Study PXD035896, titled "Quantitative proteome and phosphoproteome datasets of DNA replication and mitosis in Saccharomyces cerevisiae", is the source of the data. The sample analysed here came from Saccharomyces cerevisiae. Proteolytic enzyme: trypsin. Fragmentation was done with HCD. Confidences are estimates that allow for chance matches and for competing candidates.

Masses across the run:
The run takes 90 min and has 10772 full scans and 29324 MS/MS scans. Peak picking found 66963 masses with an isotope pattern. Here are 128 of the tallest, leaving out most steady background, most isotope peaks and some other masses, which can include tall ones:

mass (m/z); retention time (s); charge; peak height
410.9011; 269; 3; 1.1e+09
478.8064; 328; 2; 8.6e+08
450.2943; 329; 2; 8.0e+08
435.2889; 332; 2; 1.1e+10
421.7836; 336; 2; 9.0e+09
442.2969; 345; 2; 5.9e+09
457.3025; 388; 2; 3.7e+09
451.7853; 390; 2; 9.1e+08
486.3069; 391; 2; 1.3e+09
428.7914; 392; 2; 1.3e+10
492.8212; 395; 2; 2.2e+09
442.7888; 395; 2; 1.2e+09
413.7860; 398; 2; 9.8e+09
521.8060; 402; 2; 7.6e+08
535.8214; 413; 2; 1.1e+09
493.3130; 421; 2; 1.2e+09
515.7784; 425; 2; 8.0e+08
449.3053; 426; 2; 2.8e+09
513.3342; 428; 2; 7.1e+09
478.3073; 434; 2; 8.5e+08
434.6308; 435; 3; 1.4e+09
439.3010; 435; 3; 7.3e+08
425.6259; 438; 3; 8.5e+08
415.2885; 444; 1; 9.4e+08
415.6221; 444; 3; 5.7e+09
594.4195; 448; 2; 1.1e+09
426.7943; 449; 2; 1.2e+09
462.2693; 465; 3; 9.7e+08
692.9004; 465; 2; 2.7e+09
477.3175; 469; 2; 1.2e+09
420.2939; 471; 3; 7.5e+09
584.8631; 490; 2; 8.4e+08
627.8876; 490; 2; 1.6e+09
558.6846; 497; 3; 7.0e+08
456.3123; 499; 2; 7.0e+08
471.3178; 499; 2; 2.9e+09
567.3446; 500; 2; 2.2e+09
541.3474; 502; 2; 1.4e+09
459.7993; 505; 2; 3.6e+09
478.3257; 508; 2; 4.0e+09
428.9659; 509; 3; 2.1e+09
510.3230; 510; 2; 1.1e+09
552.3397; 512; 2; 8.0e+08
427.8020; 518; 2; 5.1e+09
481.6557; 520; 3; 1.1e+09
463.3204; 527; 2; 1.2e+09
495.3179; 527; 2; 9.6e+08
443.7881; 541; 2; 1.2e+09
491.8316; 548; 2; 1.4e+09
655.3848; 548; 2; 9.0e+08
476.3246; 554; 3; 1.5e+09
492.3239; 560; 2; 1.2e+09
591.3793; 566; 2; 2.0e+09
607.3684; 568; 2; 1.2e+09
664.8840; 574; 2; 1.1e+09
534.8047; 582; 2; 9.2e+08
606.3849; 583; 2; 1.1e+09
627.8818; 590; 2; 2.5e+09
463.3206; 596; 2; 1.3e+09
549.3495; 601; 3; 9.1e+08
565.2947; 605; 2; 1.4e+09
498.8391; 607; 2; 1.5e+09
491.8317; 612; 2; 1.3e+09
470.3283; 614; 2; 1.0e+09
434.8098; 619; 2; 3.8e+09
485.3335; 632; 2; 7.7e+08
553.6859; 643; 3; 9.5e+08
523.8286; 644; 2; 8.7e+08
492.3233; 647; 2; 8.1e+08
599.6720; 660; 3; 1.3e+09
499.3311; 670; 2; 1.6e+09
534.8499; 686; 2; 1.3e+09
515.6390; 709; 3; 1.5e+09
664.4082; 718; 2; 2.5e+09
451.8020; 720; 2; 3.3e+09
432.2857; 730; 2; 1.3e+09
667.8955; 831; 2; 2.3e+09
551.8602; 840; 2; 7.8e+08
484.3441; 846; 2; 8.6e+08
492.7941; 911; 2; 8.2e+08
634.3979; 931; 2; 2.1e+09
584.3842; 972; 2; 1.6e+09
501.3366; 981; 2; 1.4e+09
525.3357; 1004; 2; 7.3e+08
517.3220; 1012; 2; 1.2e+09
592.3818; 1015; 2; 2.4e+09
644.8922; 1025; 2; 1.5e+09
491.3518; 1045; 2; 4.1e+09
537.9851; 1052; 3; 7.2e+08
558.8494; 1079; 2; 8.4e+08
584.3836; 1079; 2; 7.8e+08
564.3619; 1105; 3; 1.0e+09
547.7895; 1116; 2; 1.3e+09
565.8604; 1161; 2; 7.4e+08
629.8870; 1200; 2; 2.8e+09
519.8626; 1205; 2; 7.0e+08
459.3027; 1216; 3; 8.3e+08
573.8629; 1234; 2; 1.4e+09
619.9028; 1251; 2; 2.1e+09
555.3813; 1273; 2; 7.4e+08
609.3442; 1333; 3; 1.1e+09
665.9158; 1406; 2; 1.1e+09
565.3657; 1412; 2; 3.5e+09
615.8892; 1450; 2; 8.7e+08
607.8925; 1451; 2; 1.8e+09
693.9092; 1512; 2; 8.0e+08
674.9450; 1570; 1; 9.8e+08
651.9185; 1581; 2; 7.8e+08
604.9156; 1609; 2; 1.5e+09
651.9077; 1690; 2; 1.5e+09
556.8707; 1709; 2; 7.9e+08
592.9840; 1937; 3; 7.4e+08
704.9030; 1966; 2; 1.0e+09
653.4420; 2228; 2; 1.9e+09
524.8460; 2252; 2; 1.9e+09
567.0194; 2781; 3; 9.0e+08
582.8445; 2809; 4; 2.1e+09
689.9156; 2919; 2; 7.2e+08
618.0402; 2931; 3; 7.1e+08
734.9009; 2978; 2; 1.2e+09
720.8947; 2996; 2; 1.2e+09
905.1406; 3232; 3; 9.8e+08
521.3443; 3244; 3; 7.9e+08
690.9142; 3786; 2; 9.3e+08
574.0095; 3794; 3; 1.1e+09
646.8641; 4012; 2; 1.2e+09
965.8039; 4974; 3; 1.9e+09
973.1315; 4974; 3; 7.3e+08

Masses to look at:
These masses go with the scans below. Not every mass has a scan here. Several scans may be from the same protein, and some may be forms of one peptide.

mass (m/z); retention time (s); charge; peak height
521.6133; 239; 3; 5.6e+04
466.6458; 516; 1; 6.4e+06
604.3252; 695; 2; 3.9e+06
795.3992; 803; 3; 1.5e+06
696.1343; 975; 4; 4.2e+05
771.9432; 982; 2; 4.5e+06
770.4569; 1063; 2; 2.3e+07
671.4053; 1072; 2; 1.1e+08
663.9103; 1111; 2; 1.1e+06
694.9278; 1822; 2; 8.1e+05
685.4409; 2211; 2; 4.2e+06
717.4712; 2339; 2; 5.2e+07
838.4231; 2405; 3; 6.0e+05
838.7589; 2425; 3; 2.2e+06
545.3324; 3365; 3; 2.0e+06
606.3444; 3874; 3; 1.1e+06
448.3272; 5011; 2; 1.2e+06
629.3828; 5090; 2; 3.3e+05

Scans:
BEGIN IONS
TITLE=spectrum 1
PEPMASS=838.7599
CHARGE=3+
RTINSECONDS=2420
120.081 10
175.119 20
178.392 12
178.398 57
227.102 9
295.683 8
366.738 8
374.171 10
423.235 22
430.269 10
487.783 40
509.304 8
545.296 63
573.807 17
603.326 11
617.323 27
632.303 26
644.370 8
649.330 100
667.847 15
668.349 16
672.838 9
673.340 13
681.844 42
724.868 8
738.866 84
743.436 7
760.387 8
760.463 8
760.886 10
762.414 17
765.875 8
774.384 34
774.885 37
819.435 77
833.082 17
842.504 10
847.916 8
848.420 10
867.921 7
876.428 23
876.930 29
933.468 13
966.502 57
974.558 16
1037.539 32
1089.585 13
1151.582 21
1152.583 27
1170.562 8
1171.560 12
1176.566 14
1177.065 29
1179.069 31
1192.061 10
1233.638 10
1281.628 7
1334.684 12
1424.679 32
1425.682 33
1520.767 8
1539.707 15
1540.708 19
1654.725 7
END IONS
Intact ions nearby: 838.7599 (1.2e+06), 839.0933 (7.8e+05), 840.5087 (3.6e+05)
Proposed peptide: [+304.2071]-REAVVDDGSENAFGIPEFTR picked at isotope +1 [confident, 99%]
From: SAGA complex/transcription factor TFIID complex subunit TAF10 (TAF10, Q12030)
Assigned peaks:
Imm-F	120.08
y1	175.12
int. PE	227.10
b2 2+	295.68
int. PEF	374.17
y3	423.24
b5 2+	430.27
b6 2+	487.78
b7 2+	545.30
b8 2+	573.81
b9 2+	617.32
y5-NH3	632.30
b3-NH3	644.37
y5	649.33
b10-H2O 2+	672.84
b10-H2O 2+ isotope	673.34
b10 2+	681.84
b11 2+	738.87
b4-NH3	743.44
b4	760.46
y6	762.41
b12-NH3 2+	765.88
b12 2+	774.38
b12 2+ isotope	774.89
y7	819.44
b5-NH3	842.50
b13 2+	847.92
b13 2+ isotope	848.42
b14-NH3 2+	867.92
b14 2+	876.43
b14 2+ isotope	876.93
y8	966.50
b6	974.56
y9	1037.54
b7	1089.59
y10	1151.58
y10 isotope	1152.58
b9	1233.64
y13	1424.68
y13 isotope	1425.68
y14	1539.71
y14 isotope	1540.71
y15	1654.73

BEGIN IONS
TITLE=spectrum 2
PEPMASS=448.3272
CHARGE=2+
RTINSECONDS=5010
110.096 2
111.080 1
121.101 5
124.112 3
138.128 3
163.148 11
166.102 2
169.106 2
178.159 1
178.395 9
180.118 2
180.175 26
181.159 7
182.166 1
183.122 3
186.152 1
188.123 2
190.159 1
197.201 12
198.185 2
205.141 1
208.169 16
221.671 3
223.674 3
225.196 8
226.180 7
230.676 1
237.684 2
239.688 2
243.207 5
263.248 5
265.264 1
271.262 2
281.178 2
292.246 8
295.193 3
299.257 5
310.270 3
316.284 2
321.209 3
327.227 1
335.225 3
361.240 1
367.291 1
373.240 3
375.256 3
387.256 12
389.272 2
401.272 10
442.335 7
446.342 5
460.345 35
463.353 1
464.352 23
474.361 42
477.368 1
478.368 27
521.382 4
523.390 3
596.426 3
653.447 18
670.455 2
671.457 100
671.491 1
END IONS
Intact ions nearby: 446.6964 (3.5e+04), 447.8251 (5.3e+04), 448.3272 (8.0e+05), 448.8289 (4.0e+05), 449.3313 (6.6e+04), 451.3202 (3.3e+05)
Proposed peptide: unknown

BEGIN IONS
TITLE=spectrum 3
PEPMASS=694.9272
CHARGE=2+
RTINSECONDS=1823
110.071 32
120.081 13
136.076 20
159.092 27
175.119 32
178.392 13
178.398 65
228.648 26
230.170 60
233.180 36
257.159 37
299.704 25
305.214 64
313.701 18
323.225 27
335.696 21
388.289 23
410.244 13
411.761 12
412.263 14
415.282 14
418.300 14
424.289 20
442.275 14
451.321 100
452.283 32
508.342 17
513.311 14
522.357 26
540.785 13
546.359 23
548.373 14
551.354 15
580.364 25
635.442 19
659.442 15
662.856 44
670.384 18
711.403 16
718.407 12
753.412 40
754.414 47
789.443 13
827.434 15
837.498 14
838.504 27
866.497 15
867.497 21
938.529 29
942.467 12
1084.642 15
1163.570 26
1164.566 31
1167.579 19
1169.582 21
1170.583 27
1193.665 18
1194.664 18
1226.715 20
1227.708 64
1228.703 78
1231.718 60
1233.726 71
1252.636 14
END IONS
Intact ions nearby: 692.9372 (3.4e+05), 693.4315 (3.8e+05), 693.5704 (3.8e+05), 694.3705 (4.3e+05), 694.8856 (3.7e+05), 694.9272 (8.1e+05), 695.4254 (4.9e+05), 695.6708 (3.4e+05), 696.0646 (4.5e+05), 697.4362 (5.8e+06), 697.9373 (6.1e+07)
Proposed peptide: [+304.2071]-FVSDIAK[+304.2071] picked at isotope +1 [fairly confident, 95%]
From: SAGA complex/transcription factor TFIID complex subunit TAF10 (TAF10, Q12030)
Assigned peaks:
Imm-F	120.08
whole tag	305.21
a1	424.29
y1	451.32
b1	452.28
y2	522.36
b2	551.35
y3	635.44
b4	753.41
b4 isotope	754.41
y5	837.50
a5	838.50
b5	866.50
b5 isotope	867.50

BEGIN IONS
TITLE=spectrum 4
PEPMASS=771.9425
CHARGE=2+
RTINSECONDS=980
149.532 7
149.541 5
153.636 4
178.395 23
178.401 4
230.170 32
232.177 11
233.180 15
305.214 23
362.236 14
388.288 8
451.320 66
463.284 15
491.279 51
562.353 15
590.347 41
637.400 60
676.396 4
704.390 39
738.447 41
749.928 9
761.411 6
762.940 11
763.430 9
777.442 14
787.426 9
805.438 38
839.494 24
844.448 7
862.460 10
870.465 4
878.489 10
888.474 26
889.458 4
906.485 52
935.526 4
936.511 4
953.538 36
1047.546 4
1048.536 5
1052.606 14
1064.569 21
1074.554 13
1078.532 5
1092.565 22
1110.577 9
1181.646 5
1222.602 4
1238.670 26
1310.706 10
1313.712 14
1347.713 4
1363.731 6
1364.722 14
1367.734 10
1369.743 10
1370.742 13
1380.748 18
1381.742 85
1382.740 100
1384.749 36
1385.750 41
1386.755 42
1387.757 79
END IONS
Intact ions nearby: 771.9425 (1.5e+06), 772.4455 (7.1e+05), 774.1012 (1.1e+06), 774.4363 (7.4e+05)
Proposed peptide: [+304.2071]-GEVNTTWK[+304.2071] [confident, 99%]
From: Protein HRI1 (HRI1, Q05905)
Assigned peaks:
whole tag	305.21
b1	362.24
y1	451.32
a2	463.28
b2	491.28
a3	562.35
b3	590.35
y2	637.40
a4	676.40
b4	704.39
y3	738.45
prec-H2O 2+	762.94
prec-NH3 2+	763.43
a5	777.44
b5-H2O	787.43
b5	805.44
y4	839.49
a6	878.49
b6-H2O	888.47
b6-NH3	889.46
b6	906.49
y5-H2O	935.53
y5-NH3	936.51
y5	953.54
y6	1052.61
a7	1064.57
b7-H2O	1074.55
b7	1092.57
y7	1181.65

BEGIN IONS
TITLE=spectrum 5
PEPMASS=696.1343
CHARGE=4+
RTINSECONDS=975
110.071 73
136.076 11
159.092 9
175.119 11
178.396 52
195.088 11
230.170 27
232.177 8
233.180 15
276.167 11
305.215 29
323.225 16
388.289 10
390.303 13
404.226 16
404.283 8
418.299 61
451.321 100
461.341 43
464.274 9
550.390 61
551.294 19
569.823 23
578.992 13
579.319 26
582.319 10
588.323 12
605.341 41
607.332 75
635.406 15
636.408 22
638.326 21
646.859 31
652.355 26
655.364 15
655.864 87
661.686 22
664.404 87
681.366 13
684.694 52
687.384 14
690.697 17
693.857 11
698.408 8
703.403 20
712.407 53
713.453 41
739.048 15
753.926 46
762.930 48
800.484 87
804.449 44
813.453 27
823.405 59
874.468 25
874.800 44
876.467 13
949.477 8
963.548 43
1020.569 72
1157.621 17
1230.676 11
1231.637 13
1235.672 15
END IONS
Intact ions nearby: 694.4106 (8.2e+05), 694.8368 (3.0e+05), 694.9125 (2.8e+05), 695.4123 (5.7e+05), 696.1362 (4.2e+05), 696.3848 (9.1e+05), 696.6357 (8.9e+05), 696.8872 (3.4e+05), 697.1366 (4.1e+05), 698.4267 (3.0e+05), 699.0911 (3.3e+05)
Proposed peptide: not identified

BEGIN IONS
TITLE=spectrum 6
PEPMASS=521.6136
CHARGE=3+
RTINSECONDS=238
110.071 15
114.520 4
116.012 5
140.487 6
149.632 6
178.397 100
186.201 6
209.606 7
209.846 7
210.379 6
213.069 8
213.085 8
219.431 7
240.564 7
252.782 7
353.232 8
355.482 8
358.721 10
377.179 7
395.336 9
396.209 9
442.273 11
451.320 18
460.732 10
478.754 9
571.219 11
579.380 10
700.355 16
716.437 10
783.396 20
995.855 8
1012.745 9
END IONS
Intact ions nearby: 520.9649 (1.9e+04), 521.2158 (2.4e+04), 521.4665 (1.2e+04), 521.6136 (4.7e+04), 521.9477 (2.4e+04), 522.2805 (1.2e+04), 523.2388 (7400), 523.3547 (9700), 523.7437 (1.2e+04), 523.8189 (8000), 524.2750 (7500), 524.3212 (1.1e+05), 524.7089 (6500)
Proposed peptide: [+304.2071]-HEEM[+15.9949]HQK[+304.2071] [leaning, 75%]; something unlisted [doubtful, 25%]
From: 27S pre-rRNA (guanosine(2922)-2'-O)-methyltransferase (SPB1, P25582), if the peptide is right
Assigned peaks:
Imm-H	110.07
y3 2+	358.72
b1	442.27
y1	451.32
y2	579.38
b3	700.36
y3	716.44
b4-CH4SO	783.40

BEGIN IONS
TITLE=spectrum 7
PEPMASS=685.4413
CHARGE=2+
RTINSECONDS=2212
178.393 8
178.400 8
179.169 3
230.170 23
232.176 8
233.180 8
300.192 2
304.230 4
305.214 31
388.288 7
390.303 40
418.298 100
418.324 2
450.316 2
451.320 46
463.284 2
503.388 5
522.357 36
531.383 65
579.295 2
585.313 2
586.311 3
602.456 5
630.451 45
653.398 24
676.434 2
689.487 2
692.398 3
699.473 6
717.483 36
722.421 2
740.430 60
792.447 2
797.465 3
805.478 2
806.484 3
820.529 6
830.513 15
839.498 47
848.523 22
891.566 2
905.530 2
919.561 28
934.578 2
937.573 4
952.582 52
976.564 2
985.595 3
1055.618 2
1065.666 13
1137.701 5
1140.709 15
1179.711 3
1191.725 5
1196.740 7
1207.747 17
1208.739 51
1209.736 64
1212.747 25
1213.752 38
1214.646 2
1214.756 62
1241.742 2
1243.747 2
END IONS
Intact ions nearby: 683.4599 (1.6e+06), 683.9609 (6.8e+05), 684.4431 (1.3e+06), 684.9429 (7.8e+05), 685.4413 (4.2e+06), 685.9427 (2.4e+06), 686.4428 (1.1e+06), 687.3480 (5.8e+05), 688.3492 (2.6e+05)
Proposed peptide: [+304.2071]-IIVSMAK[+304.2071] [confident, 99%]
From: S-methyl-5'-thioadenosine phosphorylase (MEU1, Q07938)
Assigned peaks:
int. IVS	300.19
whole tag	305.21
a1	390.30
b1	418.30
y1	451.32
a2	503.39
y2	522.36
b2	531.38
a3	602.46
b3	630.45
y3	653.40
prec-H2O 2+	676.43
a4	689.49
b4-H2O	699.47
b4	717.48
y4-H2O	722.42
y4	740.43
a5	820.53
b5-H2O	830.51
y5	839.50
b5	848.52
a6	891.57
b6	919.56
y6-H2O	934.58
y6	952.58

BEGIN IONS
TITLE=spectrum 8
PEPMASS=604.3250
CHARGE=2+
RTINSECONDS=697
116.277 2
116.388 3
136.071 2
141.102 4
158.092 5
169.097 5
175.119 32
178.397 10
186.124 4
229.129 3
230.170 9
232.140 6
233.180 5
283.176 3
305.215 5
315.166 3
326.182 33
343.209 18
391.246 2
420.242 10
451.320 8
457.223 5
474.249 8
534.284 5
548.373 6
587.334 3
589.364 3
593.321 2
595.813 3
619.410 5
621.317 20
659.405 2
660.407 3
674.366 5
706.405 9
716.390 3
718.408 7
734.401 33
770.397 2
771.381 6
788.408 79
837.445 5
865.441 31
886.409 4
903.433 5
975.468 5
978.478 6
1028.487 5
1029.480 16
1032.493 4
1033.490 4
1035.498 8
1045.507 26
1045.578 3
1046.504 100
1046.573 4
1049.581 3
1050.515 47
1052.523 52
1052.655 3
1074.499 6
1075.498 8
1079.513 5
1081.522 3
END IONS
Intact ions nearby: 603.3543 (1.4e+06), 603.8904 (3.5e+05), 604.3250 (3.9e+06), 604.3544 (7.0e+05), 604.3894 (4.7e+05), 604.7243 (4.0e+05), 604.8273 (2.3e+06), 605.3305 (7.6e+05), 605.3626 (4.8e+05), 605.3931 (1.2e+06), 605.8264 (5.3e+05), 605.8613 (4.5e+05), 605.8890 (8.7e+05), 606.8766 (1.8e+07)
Proposed peptide: [+304.2071]-DNSLMPAR [confident, 99%]
From: Peptide methionine sulfoxide reductase 2 (MXR2, P25566)
Assigned peaks:
int. PA-CO	141.10
y1-NH3	158.09
int. PA	169.10
y1	175.12
y2-NH3	229.13
whole tag	305.22
int. NSL	315.17
y3-NH3	326.18
y3	343.21
b1	420.24
y4-NH3	457.22
y4	474.25
b2	534.28
y5	587.33
a3	593.32
prec-NH3 2+	595.81
b3	621.32
y6	674.37
a4	706.41
b4-H2O	716.39
b4	734.40
y7-H2O	770.40
y7-NH3	771.38
y7	788.41
a5	837.45
b5	865.44

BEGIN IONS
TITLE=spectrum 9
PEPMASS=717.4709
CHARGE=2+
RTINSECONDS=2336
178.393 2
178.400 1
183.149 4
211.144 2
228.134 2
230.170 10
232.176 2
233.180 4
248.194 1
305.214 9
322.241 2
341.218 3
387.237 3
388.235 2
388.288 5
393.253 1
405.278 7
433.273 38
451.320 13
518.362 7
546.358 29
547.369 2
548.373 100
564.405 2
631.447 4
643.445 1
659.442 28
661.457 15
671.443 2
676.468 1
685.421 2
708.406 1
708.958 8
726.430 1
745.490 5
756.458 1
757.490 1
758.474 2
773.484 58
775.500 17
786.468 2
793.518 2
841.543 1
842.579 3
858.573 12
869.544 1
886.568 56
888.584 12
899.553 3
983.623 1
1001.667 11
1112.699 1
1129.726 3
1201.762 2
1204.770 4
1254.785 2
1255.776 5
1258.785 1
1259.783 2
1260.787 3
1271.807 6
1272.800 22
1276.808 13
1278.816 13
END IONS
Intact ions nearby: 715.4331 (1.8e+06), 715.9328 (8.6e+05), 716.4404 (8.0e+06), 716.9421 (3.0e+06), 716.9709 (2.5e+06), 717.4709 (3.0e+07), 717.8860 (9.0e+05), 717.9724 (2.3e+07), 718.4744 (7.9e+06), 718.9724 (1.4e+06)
Proposed peptide: [+304.2071]-QLLNLPK[+304.2071] [confident, 99%]
From: Peptide methionine sulfoxide reductase 2 (MXR2, P25566)
Assigned peaks:
int. LP-CO	183.15
int. LP	211.14
int. LN	228.13
whole tag	305.21
int. LLN	341.22
a1	405.28
b1	433.27
y1	451.32
a2	518.36
b2	546.36
y2	548.37
a3	631.45
y3-H2O	643.45
b3	659.44
y3	661.46
prec-NH3 2+	708.96
a4	745.49
b4-NH3	756.46
y4-H2O	757.49
y4-NH3	758.47
b4	773.48
y4	775.50
a5	858.57
b5-NH3	869.54
b5	886.57
y5	888.58
b6	983.62
y6	1001.67

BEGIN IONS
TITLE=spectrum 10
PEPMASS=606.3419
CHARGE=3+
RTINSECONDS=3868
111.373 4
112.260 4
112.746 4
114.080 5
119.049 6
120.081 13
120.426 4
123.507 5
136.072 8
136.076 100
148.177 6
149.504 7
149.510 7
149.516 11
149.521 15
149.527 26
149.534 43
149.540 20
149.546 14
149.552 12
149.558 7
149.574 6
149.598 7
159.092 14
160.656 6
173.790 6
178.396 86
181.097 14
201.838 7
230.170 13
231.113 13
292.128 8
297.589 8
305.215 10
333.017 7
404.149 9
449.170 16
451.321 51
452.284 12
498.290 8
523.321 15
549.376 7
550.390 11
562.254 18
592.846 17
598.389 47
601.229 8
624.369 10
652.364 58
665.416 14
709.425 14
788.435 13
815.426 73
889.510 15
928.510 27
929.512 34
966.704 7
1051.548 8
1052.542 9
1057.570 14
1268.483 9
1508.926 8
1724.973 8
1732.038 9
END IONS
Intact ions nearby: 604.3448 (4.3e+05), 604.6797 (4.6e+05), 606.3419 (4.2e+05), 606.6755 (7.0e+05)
Proposed peptide: [+304.2071]-FAEYIYQFK[+304.2071] [confident, 99%]
From: S-methyl-5'-thioadenosine phosphorylase (MEU1, Q07938)
Assigned peaks:
Imm-F	120.08
Imm-Y	136.08
int. YQ	292.13
whole tag	305.22
y1	451.32
b1	452.28
b2	523.32
y2	598.39
a3	624.37
b3	652.36
y3-NH3	709.43
b4	815.43
y4	889.51
b5	928.51

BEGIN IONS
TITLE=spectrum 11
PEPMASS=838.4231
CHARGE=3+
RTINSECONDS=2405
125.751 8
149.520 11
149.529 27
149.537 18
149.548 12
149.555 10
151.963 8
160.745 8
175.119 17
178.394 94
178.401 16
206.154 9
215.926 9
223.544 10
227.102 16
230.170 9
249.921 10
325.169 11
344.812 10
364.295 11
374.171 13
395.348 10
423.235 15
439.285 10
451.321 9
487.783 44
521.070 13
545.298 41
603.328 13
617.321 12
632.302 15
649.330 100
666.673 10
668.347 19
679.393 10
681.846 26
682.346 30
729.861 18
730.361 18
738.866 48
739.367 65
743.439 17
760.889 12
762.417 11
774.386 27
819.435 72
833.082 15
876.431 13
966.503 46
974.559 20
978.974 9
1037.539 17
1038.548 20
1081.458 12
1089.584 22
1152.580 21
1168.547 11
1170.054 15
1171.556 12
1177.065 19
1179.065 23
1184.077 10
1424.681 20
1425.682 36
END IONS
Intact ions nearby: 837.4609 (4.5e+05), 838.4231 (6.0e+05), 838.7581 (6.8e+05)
Proposed peptide: [+304.2071]-REAVVDDGSENAFGIPEFTR [confident, 99%]
From: SAGA complex/transcription factor TFIID complex subunit TAF10 (TAF10, Q12030)
Assigned peaks:
y1	175.12
int. PE	227.10
y5 2+	325.17
int. PEF	374.17
y3	423.24
b6 2+	487.78
b7 2+	545.30
b9 2+	617.32
y5-NH3	632.30
y5	649.33
b10 2+	681.85
b10 2+ isotope	682.35
b11-H2O 2+	729.86
b11-H2O 2+ isotope	730.36
b11 2+	738.87
b11 2+ isotope	739.37
b4-NH3	743.44
y6	762.42
b12 2+	774.39
y7	819.44
b14 2+	876.43
y8	966.50
b6	974.56
y9	1037.54
y9 isotope	1038.55
b7	1089.58
y13	1424.68

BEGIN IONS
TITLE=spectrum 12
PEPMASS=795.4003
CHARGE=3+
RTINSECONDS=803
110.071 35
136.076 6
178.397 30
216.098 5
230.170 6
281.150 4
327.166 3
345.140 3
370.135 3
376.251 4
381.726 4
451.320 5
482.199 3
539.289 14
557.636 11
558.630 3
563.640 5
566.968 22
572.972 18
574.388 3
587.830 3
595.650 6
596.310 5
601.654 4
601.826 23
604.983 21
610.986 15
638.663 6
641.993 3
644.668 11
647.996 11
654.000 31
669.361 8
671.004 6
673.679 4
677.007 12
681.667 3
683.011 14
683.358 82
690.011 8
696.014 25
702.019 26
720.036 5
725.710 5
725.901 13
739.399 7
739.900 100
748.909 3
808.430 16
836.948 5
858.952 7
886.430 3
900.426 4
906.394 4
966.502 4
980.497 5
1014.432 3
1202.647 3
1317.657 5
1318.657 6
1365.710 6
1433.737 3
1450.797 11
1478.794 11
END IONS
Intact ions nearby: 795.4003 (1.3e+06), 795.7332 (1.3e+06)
Proposed peptide: [+304.2071]-ATERPNTGAYLHTNESGVY [confident, 99%]
From: Peptide methionine sulfoxide reductase 2 (MXR2, P25566)
Assigned peaks:
Imm-H	110.07
Imm-Y	136.08
int. NT	216.10
y2	281.15
int. TNE	345.14
b1	376.25
b4 2+	381.73
int. HTNE	482.20
b9 2+	601.83
b10 2+	683.36
b11 2+	739.90
b12 2+	808.43
b13 2+	858.95
y8	906.39
b15 2+	980.50
b9	1202.65
b10	1365.71
a11	1450.80
b11	1478.79

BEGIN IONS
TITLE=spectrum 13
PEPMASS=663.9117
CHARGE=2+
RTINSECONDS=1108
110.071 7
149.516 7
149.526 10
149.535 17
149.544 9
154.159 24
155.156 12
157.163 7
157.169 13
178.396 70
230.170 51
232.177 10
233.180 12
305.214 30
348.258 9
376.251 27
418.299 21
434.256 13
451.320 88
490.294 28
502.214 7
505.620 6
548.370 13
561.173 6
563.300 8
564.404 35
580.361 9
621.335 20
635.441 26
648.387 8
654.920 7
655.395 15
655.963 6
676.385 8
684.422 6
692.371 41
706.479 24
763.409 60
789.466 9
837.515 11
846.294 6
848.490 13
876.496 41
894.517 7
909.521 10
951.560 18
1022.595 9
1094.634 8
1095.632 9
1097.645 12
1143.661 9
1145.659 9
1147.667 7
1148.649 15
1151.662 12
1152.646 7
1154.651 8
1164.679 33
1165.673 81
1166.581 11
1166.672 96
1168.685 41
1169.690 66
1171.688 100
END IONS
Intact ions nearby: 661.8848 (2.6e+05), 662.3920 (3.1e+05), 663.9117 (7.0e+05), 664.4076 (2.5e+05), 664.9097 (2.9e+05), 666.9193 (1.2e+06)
Proposed peptide: [+304.2071]-ANMAALK[+304.2071] [fairly confident, 90%]
From: S-methyl-5'-thioadenosine phosphorylase (MEU1, Q07938)
Assigned peaks:
whole tag	305.21
a1	348.26
b1	376.25
y1	451.32
b2	490.29
y2	564.40
b3	621.34
y3	635.44
prec-NH3 2+	655.40
b4	692.37
y4	706.48
b5	763.41
y5	837.52
b6	876.50
y6	951.56

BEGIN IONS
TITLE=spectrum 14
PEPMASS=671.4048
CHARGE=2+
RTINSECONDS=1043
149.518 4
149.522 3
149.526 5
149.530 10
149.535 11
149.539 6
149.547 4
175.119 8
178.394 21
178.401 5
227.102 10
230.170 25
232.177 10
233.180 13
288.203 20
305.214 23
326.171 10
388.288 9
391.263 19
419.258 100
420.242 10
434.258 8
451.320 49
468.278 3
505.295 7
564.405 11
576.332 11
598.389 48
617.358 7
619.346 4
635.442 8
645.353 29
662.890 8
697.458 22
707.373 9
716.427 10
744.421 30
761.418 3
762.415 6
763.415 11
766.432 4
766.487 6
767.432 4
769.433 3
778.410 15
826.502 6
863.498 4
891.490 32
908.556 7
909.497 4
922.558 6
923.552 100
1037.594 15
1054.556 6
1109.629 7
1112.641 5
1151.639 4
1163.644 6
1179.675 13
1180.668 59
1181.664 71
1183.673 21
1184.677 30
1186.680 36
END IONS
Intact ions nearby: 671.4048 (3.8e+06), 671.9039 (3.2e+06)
Proposed peptide: [+304.2071]-EAAMAIK[+304.2071] [confident, 99%]
From: 27S pre-rRNA (guanosine(2922)-2'-O)-methyltransferase (SPB1, P25582)
Assigned peaks:
whole tag	305.21
b1	434.26
y1	451.32
b2	505.30
y2	564.41
b3	576.33
y3	635.44
prec-NH3 2+	662.89
b4	707.37
y4	766.49
b5	778.41
a6	863.50
b6	891.49
y6	908.56

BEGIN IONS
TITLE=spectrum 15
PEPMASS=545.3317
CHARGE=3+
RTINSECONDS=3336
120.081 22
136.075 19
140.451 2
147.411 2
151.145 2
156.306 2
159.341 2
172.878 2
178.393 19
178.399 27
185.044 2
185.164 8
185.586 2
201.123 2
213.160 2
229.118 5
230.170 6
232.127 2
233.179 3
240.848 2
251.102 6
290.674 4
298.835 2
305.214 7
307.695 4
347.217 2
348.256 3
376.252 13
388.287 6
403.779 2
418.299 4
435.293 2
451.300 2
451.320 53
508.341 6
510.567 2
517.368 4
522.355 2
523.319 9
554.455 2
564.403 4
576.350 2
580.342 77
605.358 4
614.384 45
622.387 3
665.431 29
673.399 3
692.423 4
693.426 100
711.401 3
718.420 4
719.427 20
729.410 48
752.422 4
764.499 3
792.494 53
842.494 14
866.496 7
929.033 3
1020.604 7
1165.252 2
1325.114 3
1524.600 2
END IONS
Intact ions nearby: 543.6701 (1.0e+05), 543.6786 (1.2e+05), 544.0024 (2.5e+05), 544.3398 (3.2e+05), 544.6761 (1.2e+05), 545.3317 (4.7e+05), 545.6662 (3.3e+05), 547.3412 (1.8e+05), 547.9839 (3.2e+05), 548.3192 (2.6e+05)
Proposed peptide: [+304.2071]-AFGIVIDYK[+304.2071] [confident, 99%]
From: RNA-binding protein VTS1 (VTS1, Q08831)
Assigned peaks:
Imm-F	120.08
Imm-Y	136.08
int. IV-CO	185.16
int. ID-CO	201.12
int. IV	213.16
int. ID	229.12
whole tag	305.21
y2 2+	307.70
a1	348.26
b1	376.25
y1	451.32
b2	523.32
b3	580.34
y2	614.38
a4	665.43
b4	693.43
y3-H2O	711.40
y3	729.41
a5	764.50
b5	792.49
y4	842.49
b7	1020.60

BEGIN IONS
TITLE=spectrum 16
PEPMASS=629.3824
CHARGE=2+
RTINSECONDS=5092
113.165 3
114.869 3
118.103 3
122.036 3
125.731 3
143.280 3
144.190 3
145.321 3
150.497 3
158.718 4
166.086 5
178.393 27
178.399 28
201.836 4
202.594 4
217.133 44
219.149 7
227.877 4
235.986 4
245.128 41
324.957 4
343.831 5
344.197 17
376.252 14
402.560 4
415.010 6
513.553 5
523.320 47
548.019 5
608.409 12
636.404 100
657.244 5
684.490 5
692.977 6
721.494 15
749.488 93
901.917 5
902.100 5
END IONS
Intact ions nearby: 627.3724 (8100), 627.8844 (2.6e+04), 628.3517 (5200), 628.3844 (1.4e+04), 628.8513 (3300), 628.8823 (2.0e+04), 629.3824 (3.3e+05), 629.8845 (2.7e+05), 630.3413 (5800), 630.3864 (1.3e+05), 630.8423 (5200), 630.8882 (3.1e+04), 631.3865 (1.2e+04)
Proposed peptide: [+304.2071]-AFLIPFVF [fairly confident, 90%]
From: Very-long-chain enoyl-CoA reductase (TSC13, Q99190)
Assigned peaks:
y1	166.09
int. PF-CO	217.13
int. PF	245.13
int. PFV	344.20
b1	376.25
b2	523.32
a3	608.41
b3	636.40
a4	721.49
b4	749.49

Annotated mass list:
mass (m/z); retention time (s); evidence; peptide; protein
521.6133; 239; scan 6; [+304.2071]-HEEM[+15.9949]HQK[+304.2071] (uncertain); SPB1, if the peptide is right
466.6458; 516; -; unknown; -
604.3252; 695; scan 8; [+304.2071]-DNSLMPAR; MXR2
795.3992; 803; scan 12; [+304.2071]-ATERPNTGAYLHTNESGVY; MXR2
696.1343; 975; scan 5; unknown; -
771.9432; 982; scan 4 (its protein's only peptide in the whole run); [+304.2071]-GEVNTTWK[+304.2071]; HRI1 (rests on one peptide)
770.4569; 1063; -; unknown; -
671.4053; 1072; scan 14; [+304.2071]-EAAMAIK[+304.2071]; SPB1
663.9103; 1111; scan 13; [+304.2071]-ANMAALK[+304.2071]; MEU1
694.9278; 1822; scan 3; [+304.2071]-FVSDIAK[+304.2071] picked at isotope +1; TAF10
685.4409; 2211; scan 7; [+304.2071]-IIVSMAK[+304.2071]; MEU1
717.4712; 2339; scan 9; [+304.2071]-QLLNLPK[+304.2071]; MXR2
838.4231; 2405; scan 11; [+304.2071]-REAVVDDGSENAFGIPEFTR; TAF10
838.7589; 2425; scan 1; [+304.2071]-REAVVDDGSENAFGIPEFTR picked at isotope +1; TAF10
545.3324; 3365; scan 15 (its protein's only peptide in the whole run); [+304.2071]-AFGIVIDYK[+304.2071]; VTS1 (rests on one peptide)
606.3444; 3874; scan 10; [+304.2071]-FAEYIYQFK[+304.2071]; MEU1
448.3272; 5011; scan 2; unknown; -
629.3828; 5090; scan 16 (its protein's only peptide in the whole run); [+304.2071]-AFLIPFVF; TSC13 (rests on one peptide)

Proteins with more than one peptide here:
- Scans 1, 3 and 11: 2 peptides of SAGA complex/transcription factor TFIID complex subunit TAF10 (TAF10, Q12030). These scans cover residues 50-69 and 120-126 of its 206 residues.
- Scans 7, 10 and 13: 3 peptides of S-methyl-5'-thioadenosine phosphorylase (MEU1, Q07938). These scans cover residues 104-110, 173-181 and 288-294 of its 337 residues.
- Scans 8, 9 and 12: 3 peptides of Peptide methionine sulfoxide reductase 2 (MXR2, P25566). These scans cover residues 59-77, 116-123 and 146-152 of its 168 residues.